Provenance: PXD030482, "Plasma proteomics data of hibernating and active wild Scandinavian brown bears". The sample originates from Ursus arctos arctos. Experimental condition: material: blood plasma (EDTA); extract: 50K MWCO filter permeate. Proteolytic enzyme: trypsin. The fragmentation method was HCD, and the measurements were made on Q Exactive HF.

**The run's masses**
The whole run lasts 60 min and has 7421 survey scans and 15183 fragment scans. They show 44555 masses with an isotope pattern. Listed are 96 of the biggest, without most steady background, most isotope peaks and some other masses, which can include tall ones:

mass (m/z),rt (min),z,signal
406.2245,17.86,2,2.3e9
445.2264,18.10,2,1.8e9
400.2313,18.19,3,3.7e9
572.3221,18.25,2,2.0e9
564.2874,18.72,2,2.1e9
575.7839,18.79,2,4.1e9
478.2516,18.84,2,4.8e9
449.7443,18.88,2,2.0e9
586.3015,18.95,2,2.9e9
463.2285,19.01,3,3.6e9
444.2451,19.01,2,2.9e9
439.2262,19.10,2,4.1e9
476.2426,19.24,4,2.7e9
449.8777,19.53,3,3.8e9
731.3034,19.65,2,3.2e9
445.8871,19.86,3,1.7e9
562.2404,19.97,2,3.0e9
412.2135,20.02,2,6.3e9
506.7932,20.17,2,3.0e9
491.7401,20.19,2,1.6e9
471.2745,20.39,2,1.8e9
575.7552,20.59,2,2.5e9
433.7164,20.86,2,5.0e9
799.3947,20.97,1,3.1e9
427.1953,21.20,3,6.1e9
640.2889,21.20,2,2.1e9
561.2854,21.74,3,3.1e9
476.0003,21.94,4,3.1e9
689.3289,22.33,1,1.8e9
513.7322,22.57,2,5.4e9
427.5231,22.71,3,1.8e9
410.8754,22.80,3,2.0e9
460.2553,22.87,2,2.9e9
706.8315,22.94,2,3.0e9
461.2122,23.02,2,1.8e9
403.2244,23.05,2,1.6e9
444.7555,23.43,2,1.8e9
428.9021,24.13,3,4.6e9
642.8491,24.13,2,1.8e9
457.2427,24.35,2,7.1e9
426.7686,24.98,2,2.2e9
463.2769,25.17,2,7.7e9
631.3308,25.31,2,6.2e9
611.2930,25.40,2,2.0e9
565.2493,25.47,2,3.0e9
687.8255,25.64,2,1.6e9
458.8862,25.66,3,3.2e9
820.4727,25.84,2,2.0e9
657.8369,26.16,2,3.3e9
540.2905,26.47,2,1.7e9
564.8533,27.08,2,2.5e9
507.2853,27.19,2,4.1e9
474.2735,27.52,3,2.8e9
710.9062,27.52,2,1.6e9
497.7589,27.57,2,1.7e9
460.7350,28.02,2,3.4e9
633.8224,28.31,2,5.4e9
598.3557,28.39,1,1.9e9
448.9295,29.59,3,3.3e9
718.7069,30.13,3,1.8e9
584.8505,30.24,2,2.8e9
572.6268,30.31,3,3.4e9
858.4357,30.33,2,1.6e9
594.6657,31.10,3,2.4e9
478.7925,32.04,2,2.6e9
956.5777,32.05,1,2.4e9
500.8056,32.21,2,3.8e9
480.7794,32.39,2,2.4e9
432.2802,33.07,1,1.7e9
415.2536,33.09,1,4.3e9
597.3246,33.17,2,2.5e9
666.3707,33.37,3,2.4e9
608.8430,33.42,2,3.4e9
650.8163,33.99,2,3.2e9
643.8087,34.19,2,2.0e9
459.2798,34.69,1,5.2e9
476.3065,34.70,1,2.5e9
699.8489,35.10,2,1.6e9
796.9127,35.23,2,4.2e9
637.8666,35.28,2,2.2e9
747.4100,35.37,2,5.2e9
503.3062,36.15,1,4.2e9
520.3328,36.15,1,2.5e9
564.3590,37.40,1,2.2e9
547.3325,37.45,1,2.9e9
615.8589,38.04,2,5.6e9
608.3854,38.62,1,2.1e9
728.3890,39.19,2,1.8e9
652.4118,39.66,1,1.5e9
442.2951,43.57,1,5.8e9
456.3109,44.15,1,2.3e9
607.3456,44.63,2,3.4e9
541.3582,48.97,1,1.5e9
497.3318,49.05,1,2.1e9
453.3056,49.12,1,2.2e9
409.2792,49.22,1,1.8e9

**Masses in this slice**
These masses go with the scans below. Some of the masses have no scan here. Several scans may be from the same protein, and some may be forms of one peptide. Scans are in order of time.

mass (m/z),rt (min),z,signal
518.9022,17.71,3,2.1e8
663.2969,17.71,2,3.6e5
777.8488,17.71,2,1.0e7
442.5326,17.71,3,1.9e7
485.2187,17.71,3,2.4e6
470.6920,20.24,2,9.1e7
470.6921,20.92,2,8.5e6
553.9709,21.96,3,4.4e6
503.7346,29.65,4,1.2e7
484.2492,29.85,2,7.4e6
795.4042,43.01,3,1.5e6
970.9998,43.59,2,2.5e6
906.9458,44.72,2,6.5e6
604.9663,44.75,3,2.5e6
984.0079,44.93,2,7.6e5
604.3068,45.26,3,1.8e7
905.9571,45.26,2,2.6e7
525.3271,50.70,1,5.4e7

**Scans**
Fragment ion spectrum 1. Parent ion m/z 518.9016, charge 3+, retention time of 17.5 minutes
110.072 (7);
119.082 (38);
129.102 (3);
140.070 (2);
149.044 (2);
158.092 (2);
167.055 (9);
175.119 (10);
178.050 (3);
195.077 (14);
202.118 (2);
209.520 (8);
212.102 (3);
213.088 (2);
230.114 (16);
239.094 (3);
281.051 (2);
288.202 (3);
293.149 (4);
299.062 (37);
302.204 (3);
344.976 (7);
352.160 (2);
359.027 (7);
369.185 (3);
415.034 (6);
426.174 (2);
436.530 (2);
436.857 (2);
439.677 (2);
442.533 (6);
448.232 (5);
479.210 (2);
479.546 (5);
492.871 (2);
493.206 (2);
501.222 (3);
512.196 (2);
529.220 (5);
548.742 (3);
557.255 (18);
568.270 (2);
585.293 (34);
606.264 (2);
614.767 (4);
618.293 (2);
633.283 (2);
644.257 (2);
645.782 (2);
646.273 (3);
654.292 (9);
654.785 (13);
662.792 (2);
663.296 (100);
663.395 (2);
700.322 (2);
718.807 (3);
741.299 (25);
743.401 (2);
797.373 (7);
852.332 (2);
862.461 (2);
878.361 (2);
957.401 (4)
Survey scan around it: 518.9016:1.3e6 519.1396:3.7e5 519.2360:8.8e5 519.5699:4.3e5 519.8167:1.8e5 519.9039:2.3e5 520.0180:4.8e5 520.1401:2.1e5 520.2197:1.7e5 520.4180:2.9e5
Peptide: TQPDRC[Carbamidomethyl]PDHC[Carbamidomethyl]LR (almost certain)
Annotated peaks: Imm-H = 110.072, y1-NH3 = 158.092, y1 = 175.119, a2 = 202.118, b2-H2O = 212.102, b2-NH3 = 213.088, b2 = 230.114, y2 = 288.202, y4++ = 293.149, internal PDR = 369.185, y10+++ = 442.533, y3 = 448.232, y7++ = 479.210, internal PDRC[Carbamidomethyl] = 529.220, y8-NH3++ = 548.742, y8++ = 557.255, y4-NH3 = 568.270, y4 = 585.293, y9-NH3++ = 606.264, y9++ = 614.767, y10-H2O++ = 654.292, y10-NH3++ = 654.785, y10++ = 663.296, y5 = 700.322, y11-NH3++ = 718.807, b6-NH3 = 741.299, y6 = 797.373, y7 = 957.401

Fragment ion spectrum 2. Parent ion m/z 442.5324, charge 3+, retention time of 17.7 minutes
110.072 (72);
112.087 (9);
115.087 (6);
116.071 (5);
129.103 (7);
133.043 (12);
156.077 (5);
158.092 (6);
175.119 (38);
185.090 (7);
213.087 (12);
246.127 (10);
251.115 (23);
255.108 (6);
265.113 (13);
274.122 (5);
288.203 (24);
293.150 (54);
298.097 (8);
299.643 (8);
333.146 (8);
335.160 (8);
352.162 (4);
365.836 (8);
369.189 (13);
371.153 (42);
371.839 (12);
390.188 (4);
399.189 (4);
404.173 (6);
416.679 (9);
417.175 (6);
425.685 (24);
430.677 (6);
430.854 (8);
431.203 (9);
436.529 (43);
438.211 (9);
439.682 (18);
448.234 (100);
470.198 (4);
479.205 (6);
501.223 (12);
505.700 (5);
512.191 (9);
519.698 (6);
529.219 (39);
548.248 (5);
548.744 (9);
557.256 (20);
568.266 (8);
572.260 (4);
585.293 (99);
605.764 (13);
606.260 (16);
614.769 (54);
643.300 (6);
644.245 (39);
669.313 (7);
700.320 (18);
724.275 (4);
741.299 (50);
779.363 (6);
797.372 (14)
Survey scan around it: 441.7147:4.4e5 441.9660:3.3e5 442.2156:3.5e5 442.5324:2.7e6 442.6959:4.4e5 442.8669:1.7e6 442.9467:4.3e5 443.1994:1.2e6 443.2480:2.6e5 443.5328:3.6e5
Against scan 1, the neutral mass is about 229.11 Da lighter. The two peak together, so the shorter may have broken off the longer in the ion source. Recurring here: that scan's y3, y4, y4++, y5, y6, y7++, y8++ and y9++.
Peptide: PDRC[Carbamidomethyl]PDHC[Carbamidomethyl]LR (almost certain)
Annotated peaks: Imm-H = 110.072, Imm-R-NH3 = 112.087, Imm-C(cam) = 133.043, y1-NH3 = 158.092, y1 = 175.119, a2 = 185.090, b2 = 213.087, internal C[Carbamidomethyl]L-CO = 246.127, b4++ = 265.113, internal C[Carbamidomethyl]L = 274.122, y2 = 288.203, y4++ = 293.150, internal HC[Carbamidomethyl] = 298.097, b3-NH3 = 352.162, b3 = 369.189, b6++ = 371.153, y8+++ = 371.839, y6-H2O++ = 390.188, y6++ = 399.189, b7-H2O++ = 430.677, y3-NH3 = 431.203, precursor-H2O+++ = 436.529, b7++ = 439.682, y3 = 448.234, y7-H2O++ = 470.198, y7++ = 479.205, a4 = 501.223, b4-NH3 = 512.191, b8++ = 519.698, b4 = 529.219, y8-H2O++ = 548.248, y8-NH3++ = 548.744, y8++ = 557.256, y4-NH3 = 568.266, y4 = 585.293, y9-H2O++ = 605.764, y9-NH3++ = 606.260, y9++ = 614.769, y5 = 700.320, b6-NH3 = 724.275, b6 = 741.299, y6-H2O = 779.363, y6 = 797.372

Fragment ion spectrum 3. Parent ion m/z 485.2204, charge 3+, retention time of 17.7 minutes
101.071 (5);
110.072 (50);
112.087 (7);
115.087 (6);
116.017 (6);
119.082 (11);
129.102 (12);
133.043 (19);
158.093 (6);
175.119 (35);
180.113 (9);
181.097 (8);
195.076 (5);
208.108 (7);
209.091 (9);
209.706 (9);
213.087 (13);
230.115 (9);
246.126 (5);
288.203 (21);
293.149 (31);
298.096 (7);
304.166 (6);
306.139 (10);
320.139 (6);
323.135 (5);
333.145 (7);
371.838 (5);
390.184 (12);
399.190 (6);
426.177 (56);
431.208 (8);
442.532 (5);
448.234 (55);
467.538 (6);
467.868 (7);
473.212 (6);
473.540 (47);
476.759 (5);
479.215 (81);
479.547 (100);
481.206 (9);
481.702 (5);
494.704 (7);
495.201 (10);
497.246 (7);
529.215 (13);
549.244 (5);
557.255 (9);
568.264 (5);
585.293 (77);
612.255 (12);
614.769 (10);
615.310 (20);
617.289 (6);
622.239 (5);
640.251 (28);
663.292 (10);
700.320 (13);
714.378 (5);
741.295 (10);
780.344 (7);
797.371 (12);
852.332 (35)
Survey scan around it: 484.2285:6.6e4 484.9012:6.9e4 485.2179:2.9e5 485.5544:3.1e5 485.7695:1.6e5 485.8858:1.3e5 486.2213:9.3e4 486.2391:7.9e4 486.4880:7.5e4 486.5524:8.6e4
Against scan 1, the neutral mass is about 101.04 Da lighter. The two peak together, so the shorter may have broken off the longer in the ion source. Recurring here: that scan's y4, y4++, y5, y6, y8++, y9++, y10++ and y10+++.
Peptide: QPDRC[Carbamidomethyl]PDHC[Carbamidomethyl]LR (almost certain)
Annotated peaks: a1 = 101.071, Imm-H = 110.072, Imm-R-NH3 = 112.087, Imm-C(cam) = 133.043, y1-NH3 = 158.093, y1 = 175.119, b2-H2O = 208.108, b2-NH3 = 209.091, internal PD = 213.087, y2 = 288.203, y4++ = 293.149, internal HC[Carbamidomethyl] = 298.096, b5-H2O++ = 320.139, b3-H2O = 323.135, y8+++ = 371.838, y6-H2O++ = 390.184, y6++ = 399.190, b7-H2O++ = 426.177, y3-NH3 = 431.208, y10+++ = 442.532, y3 = 448.234, precursor-H2O+++ = 479.215, precursor-NH3+++ = 479.547, b8-H2O++ = 494.704, b8-NH3++ = 495.201, b4 = 497.246, internal PDRC[Carbamidomethyl] = 529.215, y8++ = 557.255, y4-NH3 = 568.264, y4 = 585.293, y9++ = 614.769, b5-NH3 = 640.251, y10++ = 663.292, y5 = 700.320, internal PDRC[Carbamidomethyl]PD = 741.295, y6-NH3 = 780.344, y6 = 797.371, b7-NH3 = 852.332

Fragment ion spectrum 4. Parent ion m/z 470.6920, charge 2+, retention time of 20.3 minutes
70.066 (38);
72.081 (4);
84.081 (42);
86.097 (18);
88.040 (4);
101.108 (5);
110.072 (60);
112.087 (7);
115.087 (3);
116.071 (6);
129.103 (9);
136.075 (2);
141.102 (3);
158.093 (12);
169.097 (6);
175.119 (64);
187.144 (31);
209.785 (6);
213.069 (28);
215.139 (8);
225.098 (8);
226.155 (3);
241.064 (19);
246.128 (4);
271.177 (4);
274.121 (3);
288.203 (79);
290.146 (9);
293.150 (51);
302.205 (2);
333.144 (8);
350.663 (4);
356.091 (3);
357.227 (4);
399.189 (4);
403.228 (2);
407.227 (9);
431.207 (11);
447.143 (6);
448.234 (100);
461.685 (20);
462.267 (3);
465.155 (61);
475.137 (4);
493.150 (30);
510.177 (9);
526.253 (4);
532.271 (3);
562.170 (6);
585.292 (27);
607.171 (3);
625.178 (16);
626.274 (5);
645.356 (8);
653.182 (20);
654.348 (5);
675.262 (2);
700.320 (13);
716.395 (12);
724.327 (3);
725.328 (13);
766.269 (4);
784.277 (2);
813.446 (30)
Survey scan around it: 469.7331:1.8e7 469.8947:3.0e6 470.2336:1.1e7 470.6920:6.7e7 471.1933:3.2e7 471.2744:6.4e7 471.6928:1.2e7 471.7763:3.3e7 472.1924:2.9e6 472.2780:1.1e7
Against scan 2, the neutral mass is about 385.21 Da lighter. Recurring here: that scan's y1, y2, y3, y4, y4++, y5 and y6++. Shifted by that mass: that scan's b6 to 356.091 (b3 here).
Peptide: C[Pyro-carbamidomethyl]PDHC[Carbamidomethyl]LR (highly likely)
Annotated peaks: Imm-P = 70.066, Imm-L/I = 86.097, Imm-D = 88.040, Imm-H = 110.072, Imm-R-NH3 = 112.087, y1-NH3 = 158.093, y1 = 175.119, a2 = 213.069, b2 = 241.064, internal C[Carbamidomethyl]L-CO = 246.128, y2-NH3 = 271.177, internal C[Carbamidomethyl]L = 274.121, y2 = 288.203, y4++ = 293.150, y5++ = 350.663, b3 = 356.091, y6++ = 399.189, y3-NH3 = 431.207, y3 = 448.234, precursor-H2O++ = 461.685, a4 = 465.155, b4-H2O = 475.137, b4 = 493.150, internal PDHC[Carbamidomethyl] = 510.177, y4 = 585.292, b5 = 653.182, y5 = 700.320, b6 = 766.269

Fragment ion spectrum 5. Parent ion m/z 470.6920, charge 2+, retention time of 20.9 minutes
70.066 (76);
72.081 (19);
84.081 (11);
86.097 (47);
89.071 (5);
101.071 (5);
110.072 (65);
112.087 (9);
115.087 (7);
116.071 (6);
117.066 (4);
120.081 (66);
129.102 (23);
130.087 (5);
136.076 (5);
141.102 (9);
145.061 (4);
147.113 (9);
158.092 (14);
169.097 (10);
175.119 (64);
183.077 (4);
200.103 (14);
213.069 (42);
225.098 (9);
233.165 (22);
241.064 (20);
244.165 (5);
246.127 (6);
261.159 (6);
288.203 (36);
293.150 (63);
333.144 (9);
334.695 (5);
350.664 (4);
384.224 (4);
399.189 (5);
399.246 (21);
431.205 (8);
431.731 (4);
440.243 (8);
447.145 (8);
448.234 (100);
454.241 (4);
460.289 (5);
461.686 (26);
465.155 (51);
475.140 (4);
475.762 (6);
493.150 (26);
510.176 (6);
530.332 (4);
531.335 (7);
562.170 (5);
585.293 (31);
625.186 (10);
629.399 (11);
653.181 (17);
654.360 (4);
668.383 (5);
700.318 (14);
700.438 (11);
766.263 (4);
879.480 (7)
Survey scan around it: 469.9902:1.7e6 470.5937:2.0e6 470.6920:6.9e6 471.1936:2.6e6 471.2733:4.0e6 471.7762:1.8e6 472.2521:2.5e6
The same precursor as scan 4. Recurring here: that scan's y1, y2, y3, y4, y4++, y5, y5++ and y6++.
Peptide: C[Pyro-carbamidomethyl]PDHC[Carbamidomethyl]LR (highly likely)
Annotated peaks: Imm-P = 70.066, Imm-L/I = 86.097, Imm-H = 110.072, Imm-R-NH3 = 112.087, y1-NH3 = 158.092, y1 = 175.119, a2 = 213.069, b2 = 241.064, y2 = 288.203, y4++ = 293.150, y5++ = 350.664, y6++ = 399.189, y3-NH3 = 431.205, y3 = 448.234, precursor-H2O++ = 461.686, a4 = 465.155, b4-H2O = 475.140, b4 = 493.150, internal PDHC[Carbamidomethyl] = 510.176, y4 = 585.293, a5 = 625.186, b5 = 653.181, y5 = 700.318, b6 = 766.263

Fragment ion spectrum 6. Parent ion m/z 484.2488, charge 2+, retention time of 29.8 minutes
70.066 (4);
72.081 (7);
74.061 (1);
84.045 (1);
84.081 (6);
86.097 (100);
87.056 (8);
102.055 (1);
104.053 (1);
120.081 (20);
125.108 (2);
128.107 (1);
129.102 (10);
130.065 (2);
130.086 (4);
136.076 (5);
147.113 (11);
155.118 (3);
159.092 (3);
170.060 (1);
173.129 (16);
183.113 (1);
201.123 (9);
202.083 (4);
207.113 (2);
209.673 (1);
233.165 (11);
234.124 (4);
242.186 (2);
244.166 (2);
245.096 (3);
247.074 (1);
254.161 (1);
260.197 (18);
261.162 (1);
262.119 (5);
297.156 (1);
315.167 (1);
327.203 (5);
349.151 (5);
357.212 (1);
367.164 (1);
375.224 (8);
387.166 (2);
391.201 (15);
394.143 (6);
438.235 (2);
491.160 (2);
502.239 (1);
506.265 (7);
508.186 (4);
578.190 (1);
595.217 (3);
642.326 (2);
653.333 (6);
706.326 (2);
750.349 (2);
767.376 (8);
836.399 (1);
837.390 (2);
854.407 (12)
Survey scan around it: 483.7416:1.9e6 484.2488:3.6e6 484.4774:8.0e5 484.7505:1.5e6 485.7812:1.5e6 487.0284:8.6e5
Peptide: LSNFMDLK (almost certain)
Annotated peaks: Imm-K-NH3 = 84.081, Imm-L/I = 86.097, Imm-N = 87.056, Imm-M = 104.053, Imm-F = 120.081, y1-H2O = 129.102, y1-NH3 = 130.086, y1 = 147.113, a2 = 173.129, b2-H2O = 183.113, b2 = 201.123, internal SN = 202.083, internal NF-CO = 234.124, y2-H2O = 242.186, internal MD = 247.074, y2 = 260.197, internal NF = 262.119, b3-H2O = 297.156, b3 = 315.167, internal SNF = 349.151, y3-H2O = 357.212, y3 = 375.224, internal FMD = 394.143, y4 = 506.265, internal NFMD = 508.186, y5 = 653.333, y6-NH3 = 750.349, y6 = 767.376, y7-H2O = 836.399, y7 = 854.407

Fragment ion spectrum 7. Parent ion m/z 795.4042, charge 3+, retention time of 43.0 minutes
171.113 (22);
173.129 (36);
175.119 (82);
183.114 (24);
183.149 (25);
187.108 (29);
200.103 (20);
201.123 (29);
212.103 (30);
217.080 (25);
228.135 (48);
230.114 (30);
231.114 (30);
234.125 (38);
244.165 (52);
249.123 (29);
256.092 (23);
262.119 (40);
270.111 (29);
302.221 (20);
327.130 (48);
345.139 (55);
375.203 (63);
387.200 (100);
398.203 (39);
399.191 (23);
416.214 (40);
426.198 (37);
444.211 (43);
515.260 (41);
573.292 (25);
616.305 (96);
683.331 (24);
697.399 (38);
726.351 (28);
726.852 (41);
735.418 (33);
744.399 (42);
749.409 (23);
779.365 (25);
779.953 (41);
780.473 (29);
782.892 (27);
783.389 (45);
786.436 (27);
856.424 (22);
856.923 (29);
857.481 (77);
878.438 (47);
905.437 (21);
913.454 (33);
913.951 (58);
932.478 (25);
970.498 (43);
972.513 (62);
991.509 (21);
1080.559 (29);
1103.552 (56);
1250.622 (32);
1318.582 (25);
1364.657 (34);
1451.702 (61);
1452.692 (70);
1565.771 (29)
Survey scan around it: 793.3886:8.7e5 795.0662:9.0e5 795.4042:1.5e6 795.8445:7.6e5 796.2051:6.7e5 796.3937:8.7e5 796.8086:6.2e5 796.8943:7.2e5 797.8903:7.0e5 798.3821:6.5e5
Peptide: AGTDVINFLSNFMDLKTQPDR via the M+2 peak (more likely than not); alternatively AGTDVIN[Deamidated]FLSNFMDLKTQPDR via the M+1 peak (less likely)
The 1 Da shift has two readings: isotope or deamidation.
Annotated peaks, taking the likeliest candidate: internal LS-CO = 173.129, y1 = 175.119, internal LS-H2O = 183.114, internal LS = 201.123, b3-H2O = 212.103, internal TD = 217.080, internal IN = 228.135, b3 = 230.114, internal NF-CO = 234.125, y4-H2O++ = 249.123, internal NF = 262.119, b4-H2O = 327.130, b4 = 345.139, internal INF = 375.203, y3 = 387.200, a5 = 416.214, b5-H2O = 426.198, b5 = 444.211, y4 = 515.260, y5 = 616.305, y12++ = 726.351, y12++ isotope = 726.852, y6 = 744.399, y13++ = 782.892, y13++ isotope = 783.389, y14++ = 856.424, y14++ isotope = 856.923, y7 = 857.481, y15++ = 913.454, y15++ isotope = 913.951, y8 = 972.513, y9 = 1103.552, y10 = 1250.622, y11 = 1364.657, y12 = 1451.702

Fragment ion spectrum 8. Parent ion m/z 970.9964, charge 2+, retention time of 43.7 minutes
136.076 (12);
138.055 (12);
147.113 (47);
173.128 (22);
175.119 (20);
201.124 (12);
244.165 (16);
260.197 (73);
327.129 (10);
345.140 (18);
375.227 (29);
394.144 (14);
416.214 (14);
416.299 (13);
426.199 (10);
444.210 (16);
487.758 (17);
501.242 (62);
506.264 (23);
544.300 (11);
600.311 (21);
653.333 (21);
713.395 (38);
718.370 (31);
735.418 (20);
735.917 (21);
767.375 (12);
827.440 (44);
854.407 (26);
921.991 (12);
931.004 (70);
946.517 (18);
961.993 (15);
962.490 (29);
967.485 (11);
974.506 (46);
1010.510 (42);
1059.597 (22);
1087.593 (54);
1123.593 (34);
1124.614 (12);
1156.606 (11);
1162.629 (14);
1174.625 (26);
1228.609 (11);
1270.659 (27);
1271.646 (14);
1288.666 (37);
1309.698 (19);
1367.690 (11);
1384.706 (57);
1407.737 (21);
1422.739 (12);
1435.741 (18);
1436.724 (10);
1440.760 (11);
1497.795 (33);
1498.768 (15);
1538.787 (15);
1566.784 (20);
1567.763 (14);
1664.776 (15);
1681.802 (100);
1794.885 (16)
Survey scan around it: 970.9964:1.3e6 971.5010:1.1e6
Relative to scan 6, the neutral mass is about 973.50 Da heavier. Recurring here: scan 6's y1, y2, y3, y4, y5, y6 and y7. Shifted by that mass: scan 6's b2 to 1174.625 (b11 here), b3 to 1288.666 (b12 here).
Peptide: RAGTDVINFLSNFMDLK (almost certain)
Annotated peaks: y1 = 147.113, internal LS-CO = 173.128, internal LS = 201.124, y2 = 260.197, internal AGTD = 345.140, y3 = 375.227, internal FMD = 394.144, b9++ = 487.758, b5 = 501.242, y4 = 506.264, b10++ = 544.300, b6 = 600.311, y5 = 653.333, b7 = 713.395, b13++ = 718.370, y6 = 767.375, b8 = 827.440, y7 = 854.407, a9 = 946.517, precursor-H2O++ = 961.993, precursor-NH3++ = 962.490, y8 = 967.485, b9 = 974.506, a10 = 1059.597, b10 = 1087.593, b11-H2O = 1156.606, b11 = 1174.625, y10 = 1228.609, b12-H2O = 1270.659, b12-NH3 = 1271.646, b12 = 1288.666, a13 = 1407.737, y12-H2O = 1422.739, b13 = 1435.741, y12 = 1440.760, a14 = 1538.787, b14 = 1566.784, b15-NH3 = 1664.776, b15 = 1681.802, b16 = 1794.885

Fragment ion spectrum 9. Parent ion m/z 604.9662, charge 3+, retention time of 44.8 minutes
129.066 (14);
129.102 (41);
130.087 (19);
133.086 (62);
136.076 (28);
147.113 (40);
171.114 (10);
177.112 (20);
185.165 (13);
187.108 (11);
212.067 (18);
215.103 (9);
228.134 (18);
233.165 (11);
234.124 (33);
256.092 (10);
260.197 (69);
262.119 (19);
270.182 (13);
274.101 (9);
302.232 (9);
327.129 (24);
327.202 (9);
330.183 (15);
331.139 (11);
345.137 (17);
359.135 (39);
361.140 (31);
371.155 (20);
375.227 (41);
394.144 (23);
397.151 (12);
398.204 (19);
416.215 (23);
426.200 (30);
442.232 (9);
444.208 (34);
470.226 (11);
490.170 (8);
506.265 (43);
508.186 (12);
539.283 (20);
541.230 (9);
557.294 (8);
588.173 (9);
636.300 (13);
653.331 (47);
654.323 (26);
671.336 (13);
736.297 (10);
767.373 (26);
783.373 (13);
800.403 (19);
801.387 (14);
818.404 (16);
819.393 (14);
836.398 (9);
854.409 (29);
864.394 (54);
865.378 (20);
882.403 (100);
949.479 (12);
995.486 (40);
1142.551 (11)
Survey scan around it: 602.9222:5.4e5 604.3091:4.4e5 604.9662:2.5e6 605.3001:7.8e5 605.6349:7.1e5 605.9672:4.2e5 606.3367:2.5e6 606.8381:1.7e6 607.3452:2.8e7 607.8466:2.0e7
Compared with scan 8, this peptide measures about 128.10 Da lighter. Recurring here: scan 8's y1, y2, y3, y4, y5 and y6.
Peptide: AGTDVINFLS[Formyl]NFMDLK (highly likely)
Annotated peaks: b2 = 129.066, y1-H2O = 129.102, y1-NH3 = 130.087, y1 = 147.113, internal DV-CO = 187.108, internal DV = 215.103, internal IN = 228.134, internal NF-CO = 234.124, internal GTD-H2O = 256.092, y2 = 260.197, internal NF = 262.119, internal GTD = 274.101, b4-H2O = 327.129, internal VIN = 327.202, b4 = 345.137, y3 = 375.227, internal FMD = 394.144, a5 = 416.215, b5-H2O = 426.200, internal DVIN = 442.232, b5 = 444.208, y4 = 506.265, internal S[Formyl]NFM = 508.186, b6-H2O = 539.283, b6 = 557.294, y5-NH3 = 636.300, y5 = 653.331, b7 = 671.336, y6 = 767.373, b8-H2O = 800.403, b8-NH3 = 801.387, b8 = 818.404, y7-H2O = 864.394, y7-NH3 = 865.378, y7 = 882.403, y8 = 995.486, y9 = 1142.551

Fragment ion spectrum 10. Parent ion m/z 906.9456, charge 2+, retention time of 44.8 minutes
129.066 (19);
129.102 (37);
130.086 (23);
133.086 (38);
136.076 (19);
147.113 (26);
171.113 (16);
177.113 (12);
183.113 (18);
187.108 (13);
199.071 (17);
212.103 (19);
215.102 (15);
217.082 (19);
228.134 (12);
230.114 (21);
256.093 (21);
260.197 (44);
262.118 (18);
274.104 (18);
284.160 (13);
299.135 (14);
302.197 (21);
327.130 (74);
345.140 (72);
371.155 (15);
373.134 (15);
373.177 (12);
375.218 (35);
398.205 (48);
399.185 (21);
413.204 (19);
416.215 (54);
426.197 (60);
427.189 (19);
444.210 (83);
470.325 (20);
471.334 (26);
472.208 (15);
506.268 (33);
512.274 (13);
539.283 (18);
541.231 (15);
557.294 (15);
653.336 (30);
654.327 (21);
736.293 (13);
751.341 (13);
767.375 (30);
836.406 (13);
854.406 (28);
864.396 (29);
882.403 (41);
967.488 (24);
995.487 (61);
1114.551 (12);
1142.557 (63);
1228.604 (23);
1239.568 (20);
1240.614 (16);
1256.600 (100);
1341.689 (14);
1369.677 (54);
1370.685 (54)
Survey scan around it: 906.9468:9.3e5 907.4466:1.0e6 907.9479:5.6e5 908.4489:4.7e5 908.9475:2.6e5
The same neutral mass as scan 9, in a different charge state and at about the same time. Shared peaks include scan 9's y1, y2, y4, y5, y6, y7, y8 and y9.
Peptide: AGTDVINFLS[Formyl]NFMDLK (highly likely)
Annotated peaks: b2 = 129.066, y1-H2O = 129.102, y1-NH3 = 130.086, y1 = 147.113, internal DV-CO = 187.108, internal TD-H2O = 199.071, b3-H2O = 212.103, internal DV = 215.102, internal TD = 217.082, internal IN = 228.134, b3 = 230.114, internal GTD-H2O = 256.093, y2 = 260.197, internal NF = 262.118, internal GTD = 274.104, b4-H2O = 327.130, b4 = 345.140, a5 = 416.215, b5-H2O = 426.197, b5 = 444.210, y4 = 506.268, b6-H2O = 539.283, b6 = 557.294, y5 = 653.336, y6 = 767.375, y7-H2O = 864.396, y7 = 882.403, y8 = 995.487, y9 = 1142.557, y10-NH3 = 1239.568, y10 = 1256.600, y11 = 1369.677, y11 isotope = 1370.685

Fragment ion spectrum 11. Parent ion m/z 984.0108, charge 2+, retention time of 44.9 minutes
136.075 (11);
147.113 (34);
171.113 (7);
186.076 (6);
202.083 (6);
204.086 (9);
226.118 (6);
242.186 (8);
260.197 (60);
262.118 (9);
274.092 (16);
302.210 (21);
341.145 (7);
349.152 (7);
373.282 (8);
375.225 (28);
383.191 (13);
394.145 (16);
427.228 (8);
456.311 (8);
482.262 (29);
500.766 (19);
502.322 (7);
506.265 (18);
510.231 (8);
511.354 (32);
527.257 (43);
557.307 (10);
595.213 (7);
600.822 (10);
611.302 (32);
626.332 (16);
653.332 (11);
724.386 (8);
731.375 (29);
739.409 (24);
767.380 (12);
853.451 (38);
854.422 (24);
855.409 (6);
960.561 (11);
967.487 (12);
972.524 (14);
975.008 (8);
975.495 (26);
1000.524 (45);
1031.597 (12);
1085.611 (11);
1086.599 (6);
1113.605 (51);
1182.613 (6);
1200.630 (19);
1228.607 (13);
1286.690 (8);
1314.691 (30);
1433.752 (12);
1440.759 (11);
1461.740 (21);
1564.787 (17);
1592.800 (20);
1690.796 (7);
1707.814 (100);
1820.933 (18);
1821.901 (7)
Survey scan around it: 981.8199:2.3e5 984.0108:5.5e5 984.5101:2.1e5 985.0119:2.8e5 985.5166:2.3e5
Against scan 8, this peptide measures about 26.03 Da heavier. The peaks in common include that scan's y2, y3, y4, y5, y6, y8, y10 and y12. Moved by the same mass, divided by the ion's charge: scan 8's b6 to 626.332, b7 to 739.409, b8 to 853.451, b9 to 1000.524, b9++ to 500.766.
Peptide: [Delta:H(2)C(2)]-RAGTDVINFLSNFMDLK (more likely than not)
Annotated peaks: y1 = 147.113, internal SN = 202.083, y2-H2O = 242.186, y2 = 260.197, internal NF = 262.118, internal SNF = 349.152, y3 = 375.225, internal FMD = 394.145, b8++ = 427.228, b9++ = 500.766, y4 = 506.265, b5-NH3 = 510.231, b5 = 527.257, b10++ = 557.307, b11++ = 600.822, b6 = 626.332, y5 = 653.332, b13++ = 731.375, b7 = 739.409, y6 = 767.380, b8 = 853.451, y8 = 967.487, a9 = 972.524, precursor-H2O++ = 975.008, precursor-NH3++ = 975.495, b9 = 1000.524, a10 = 1085.611, b10 = 1113.605, b11-H2O = 1182.613, b11 = 1200.630, y10 = 1228.607, a12 = 1286.690, b12 = 1314.691, a13 = 1433.752, y12 = 1440.759, b13 = 1461.740, a14 = 1564.787, b14 = 1592.800, b15-NH3 = 1690.796, b15 = 1707.814

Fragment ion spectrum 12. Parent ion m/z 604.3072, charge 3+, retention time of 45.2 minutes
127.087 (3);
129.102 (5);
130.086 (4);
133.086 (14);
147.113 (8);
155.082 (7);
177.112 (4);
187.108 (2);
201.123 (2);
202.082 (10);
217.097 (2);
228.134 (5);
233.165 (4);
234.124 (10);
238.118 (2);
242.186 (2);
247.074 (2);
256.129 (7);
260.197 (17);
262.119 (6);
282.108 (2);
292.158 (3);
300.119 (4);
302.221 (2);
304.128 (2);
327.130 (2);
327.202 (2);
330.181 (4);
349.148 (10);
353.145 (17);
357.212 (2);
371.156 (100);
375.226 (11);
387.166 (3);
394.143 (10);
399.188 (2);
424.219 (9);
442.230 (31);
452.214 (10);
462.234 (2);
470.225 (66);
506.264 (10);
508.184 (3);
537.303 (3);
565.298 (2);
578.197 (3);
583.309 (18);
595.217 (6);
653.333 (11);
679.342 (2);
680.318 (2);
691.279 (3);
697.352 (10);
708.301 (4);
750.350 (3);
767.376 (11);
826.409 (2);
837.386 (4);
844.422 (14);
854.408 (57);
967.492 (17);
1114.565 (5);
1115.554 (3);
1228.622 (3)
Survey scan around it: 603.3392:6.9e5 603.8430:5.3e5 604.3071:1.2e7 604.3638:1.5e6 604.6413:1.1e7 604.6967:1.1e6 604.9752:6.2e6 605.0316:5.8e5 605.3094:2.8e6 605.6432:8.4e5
Against scan 10, the neutral mass is about 1.98 Da lighter. The peaks in common include scan 10's y1, y2, y4, y5 and y6.
Peptide: [Delta:H(2)C(2)]-AGTDVINFLSNFMDLK (highly likely)
Annotated peaks: a2 = 127.087, y1-H2O = 129.102, y1-NH3 = 130.086, y1 = 147.113, b2 = 155.082, internal LS = 201.123, internal SN = 202.082, a3 = 228.134, internal NF-CO = 234.124, b3-H2O = 238.118, y2-H2O = 242.186, internal MD = 247.074, b3 = 256.129, y2 = 260.197, internal NF = 262.119, internal VIN = 327.202, internal SNF = 349.148, b4-H2O = 353.145, y3-H2O = 357.212, b4 = 371.156, y3 = 375.226, internal FMD = 394.143, a5 = 442.230, b5-H2O = 452.214, internal NFLS = 462.234, b5 = 470.225, y4 = 506.264, internal NFMD = 508.184, b6-H2O = 565.298, b6 = 583.309, y5 = 653.333, b7-H2O = 679.342, b7 = 697.352, y6-NH3 = 750.350, y6 = 767.376, b8-H2O = 826.409, y7-NH3 = 837.386, b8 = 844.422, y7 = 854.408, y8 = 967.492, y9 = 1114.565

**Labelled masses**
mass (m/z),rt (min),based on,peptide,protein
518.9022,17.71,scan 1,TQPDRC[Carbamidomethyl]PDHC[Carbamidomethyl]LR,APOA2
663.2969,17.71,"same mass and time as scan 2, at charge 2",PDRC[Carbamidomethyl]PDHC[Carbamidomethyl]LR,APOA2
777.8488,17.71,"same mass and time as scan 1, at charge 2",TQPDRC[Carbamidomethyl]PDHC[Carbamidomethyl]LR,APOA2
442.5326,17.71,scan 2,PDRC[Carbamidomethyl]PDHC[Carbamidomethyl]LR,APOA2
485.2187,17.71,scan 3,QPDRC[Carbamidomethyl]PDHC[Carbamidomethyl]LR,APOA2
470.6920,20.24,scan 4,C[Pyro-carbamidomethyl]PDHC[Carbamidomethyl]LR,APOA2
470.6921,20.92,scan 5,C[Pyro-carbamidomethyl]PDHC[Carbamidomethyl]LR,APOA2
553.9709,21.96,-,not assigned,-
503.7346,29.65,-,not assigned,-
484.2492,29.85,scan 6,LSNFMDLK,APOA2
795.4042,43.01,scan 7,AGTDVINFLSNFMDLKTQPDR via the M+2 peak (uncertain),APOA2
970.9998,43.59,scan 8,RAGTDVINFLSNFMDLK,APOA2
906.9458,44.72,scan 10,AGTDVINFLS[Formyl]NFMDLK,APOA2
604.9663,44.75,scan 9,AGTDVINFLS[Formyl]NFMDLK,APOA2
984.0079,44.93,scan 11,[Delta:H(2)C(2)]-RAGTDVINFLSNFMDLK (uncertain),"APOA2, if the peptide is right"
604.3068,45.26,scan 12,[Delta:H(2)C(2)]-AGTDVINFLSNFMDLK,APOA2
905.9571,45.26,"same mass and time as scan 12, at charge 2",[Delta:H(2)C(2)]-AGTDVINFLSNFMDLK,APOA2
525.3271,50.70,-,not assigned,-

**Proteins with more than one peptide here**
- Scans 1, 2, 3, 4, 5, 6, 7, 8, 9, 10 and 12: 8 peptides of Apolipoprotein A-II (APOA2, A0A384CVS6, Ursus maritimus). These scans cover residues 78-106 of its 111 residues. Scan 11 may belong here too.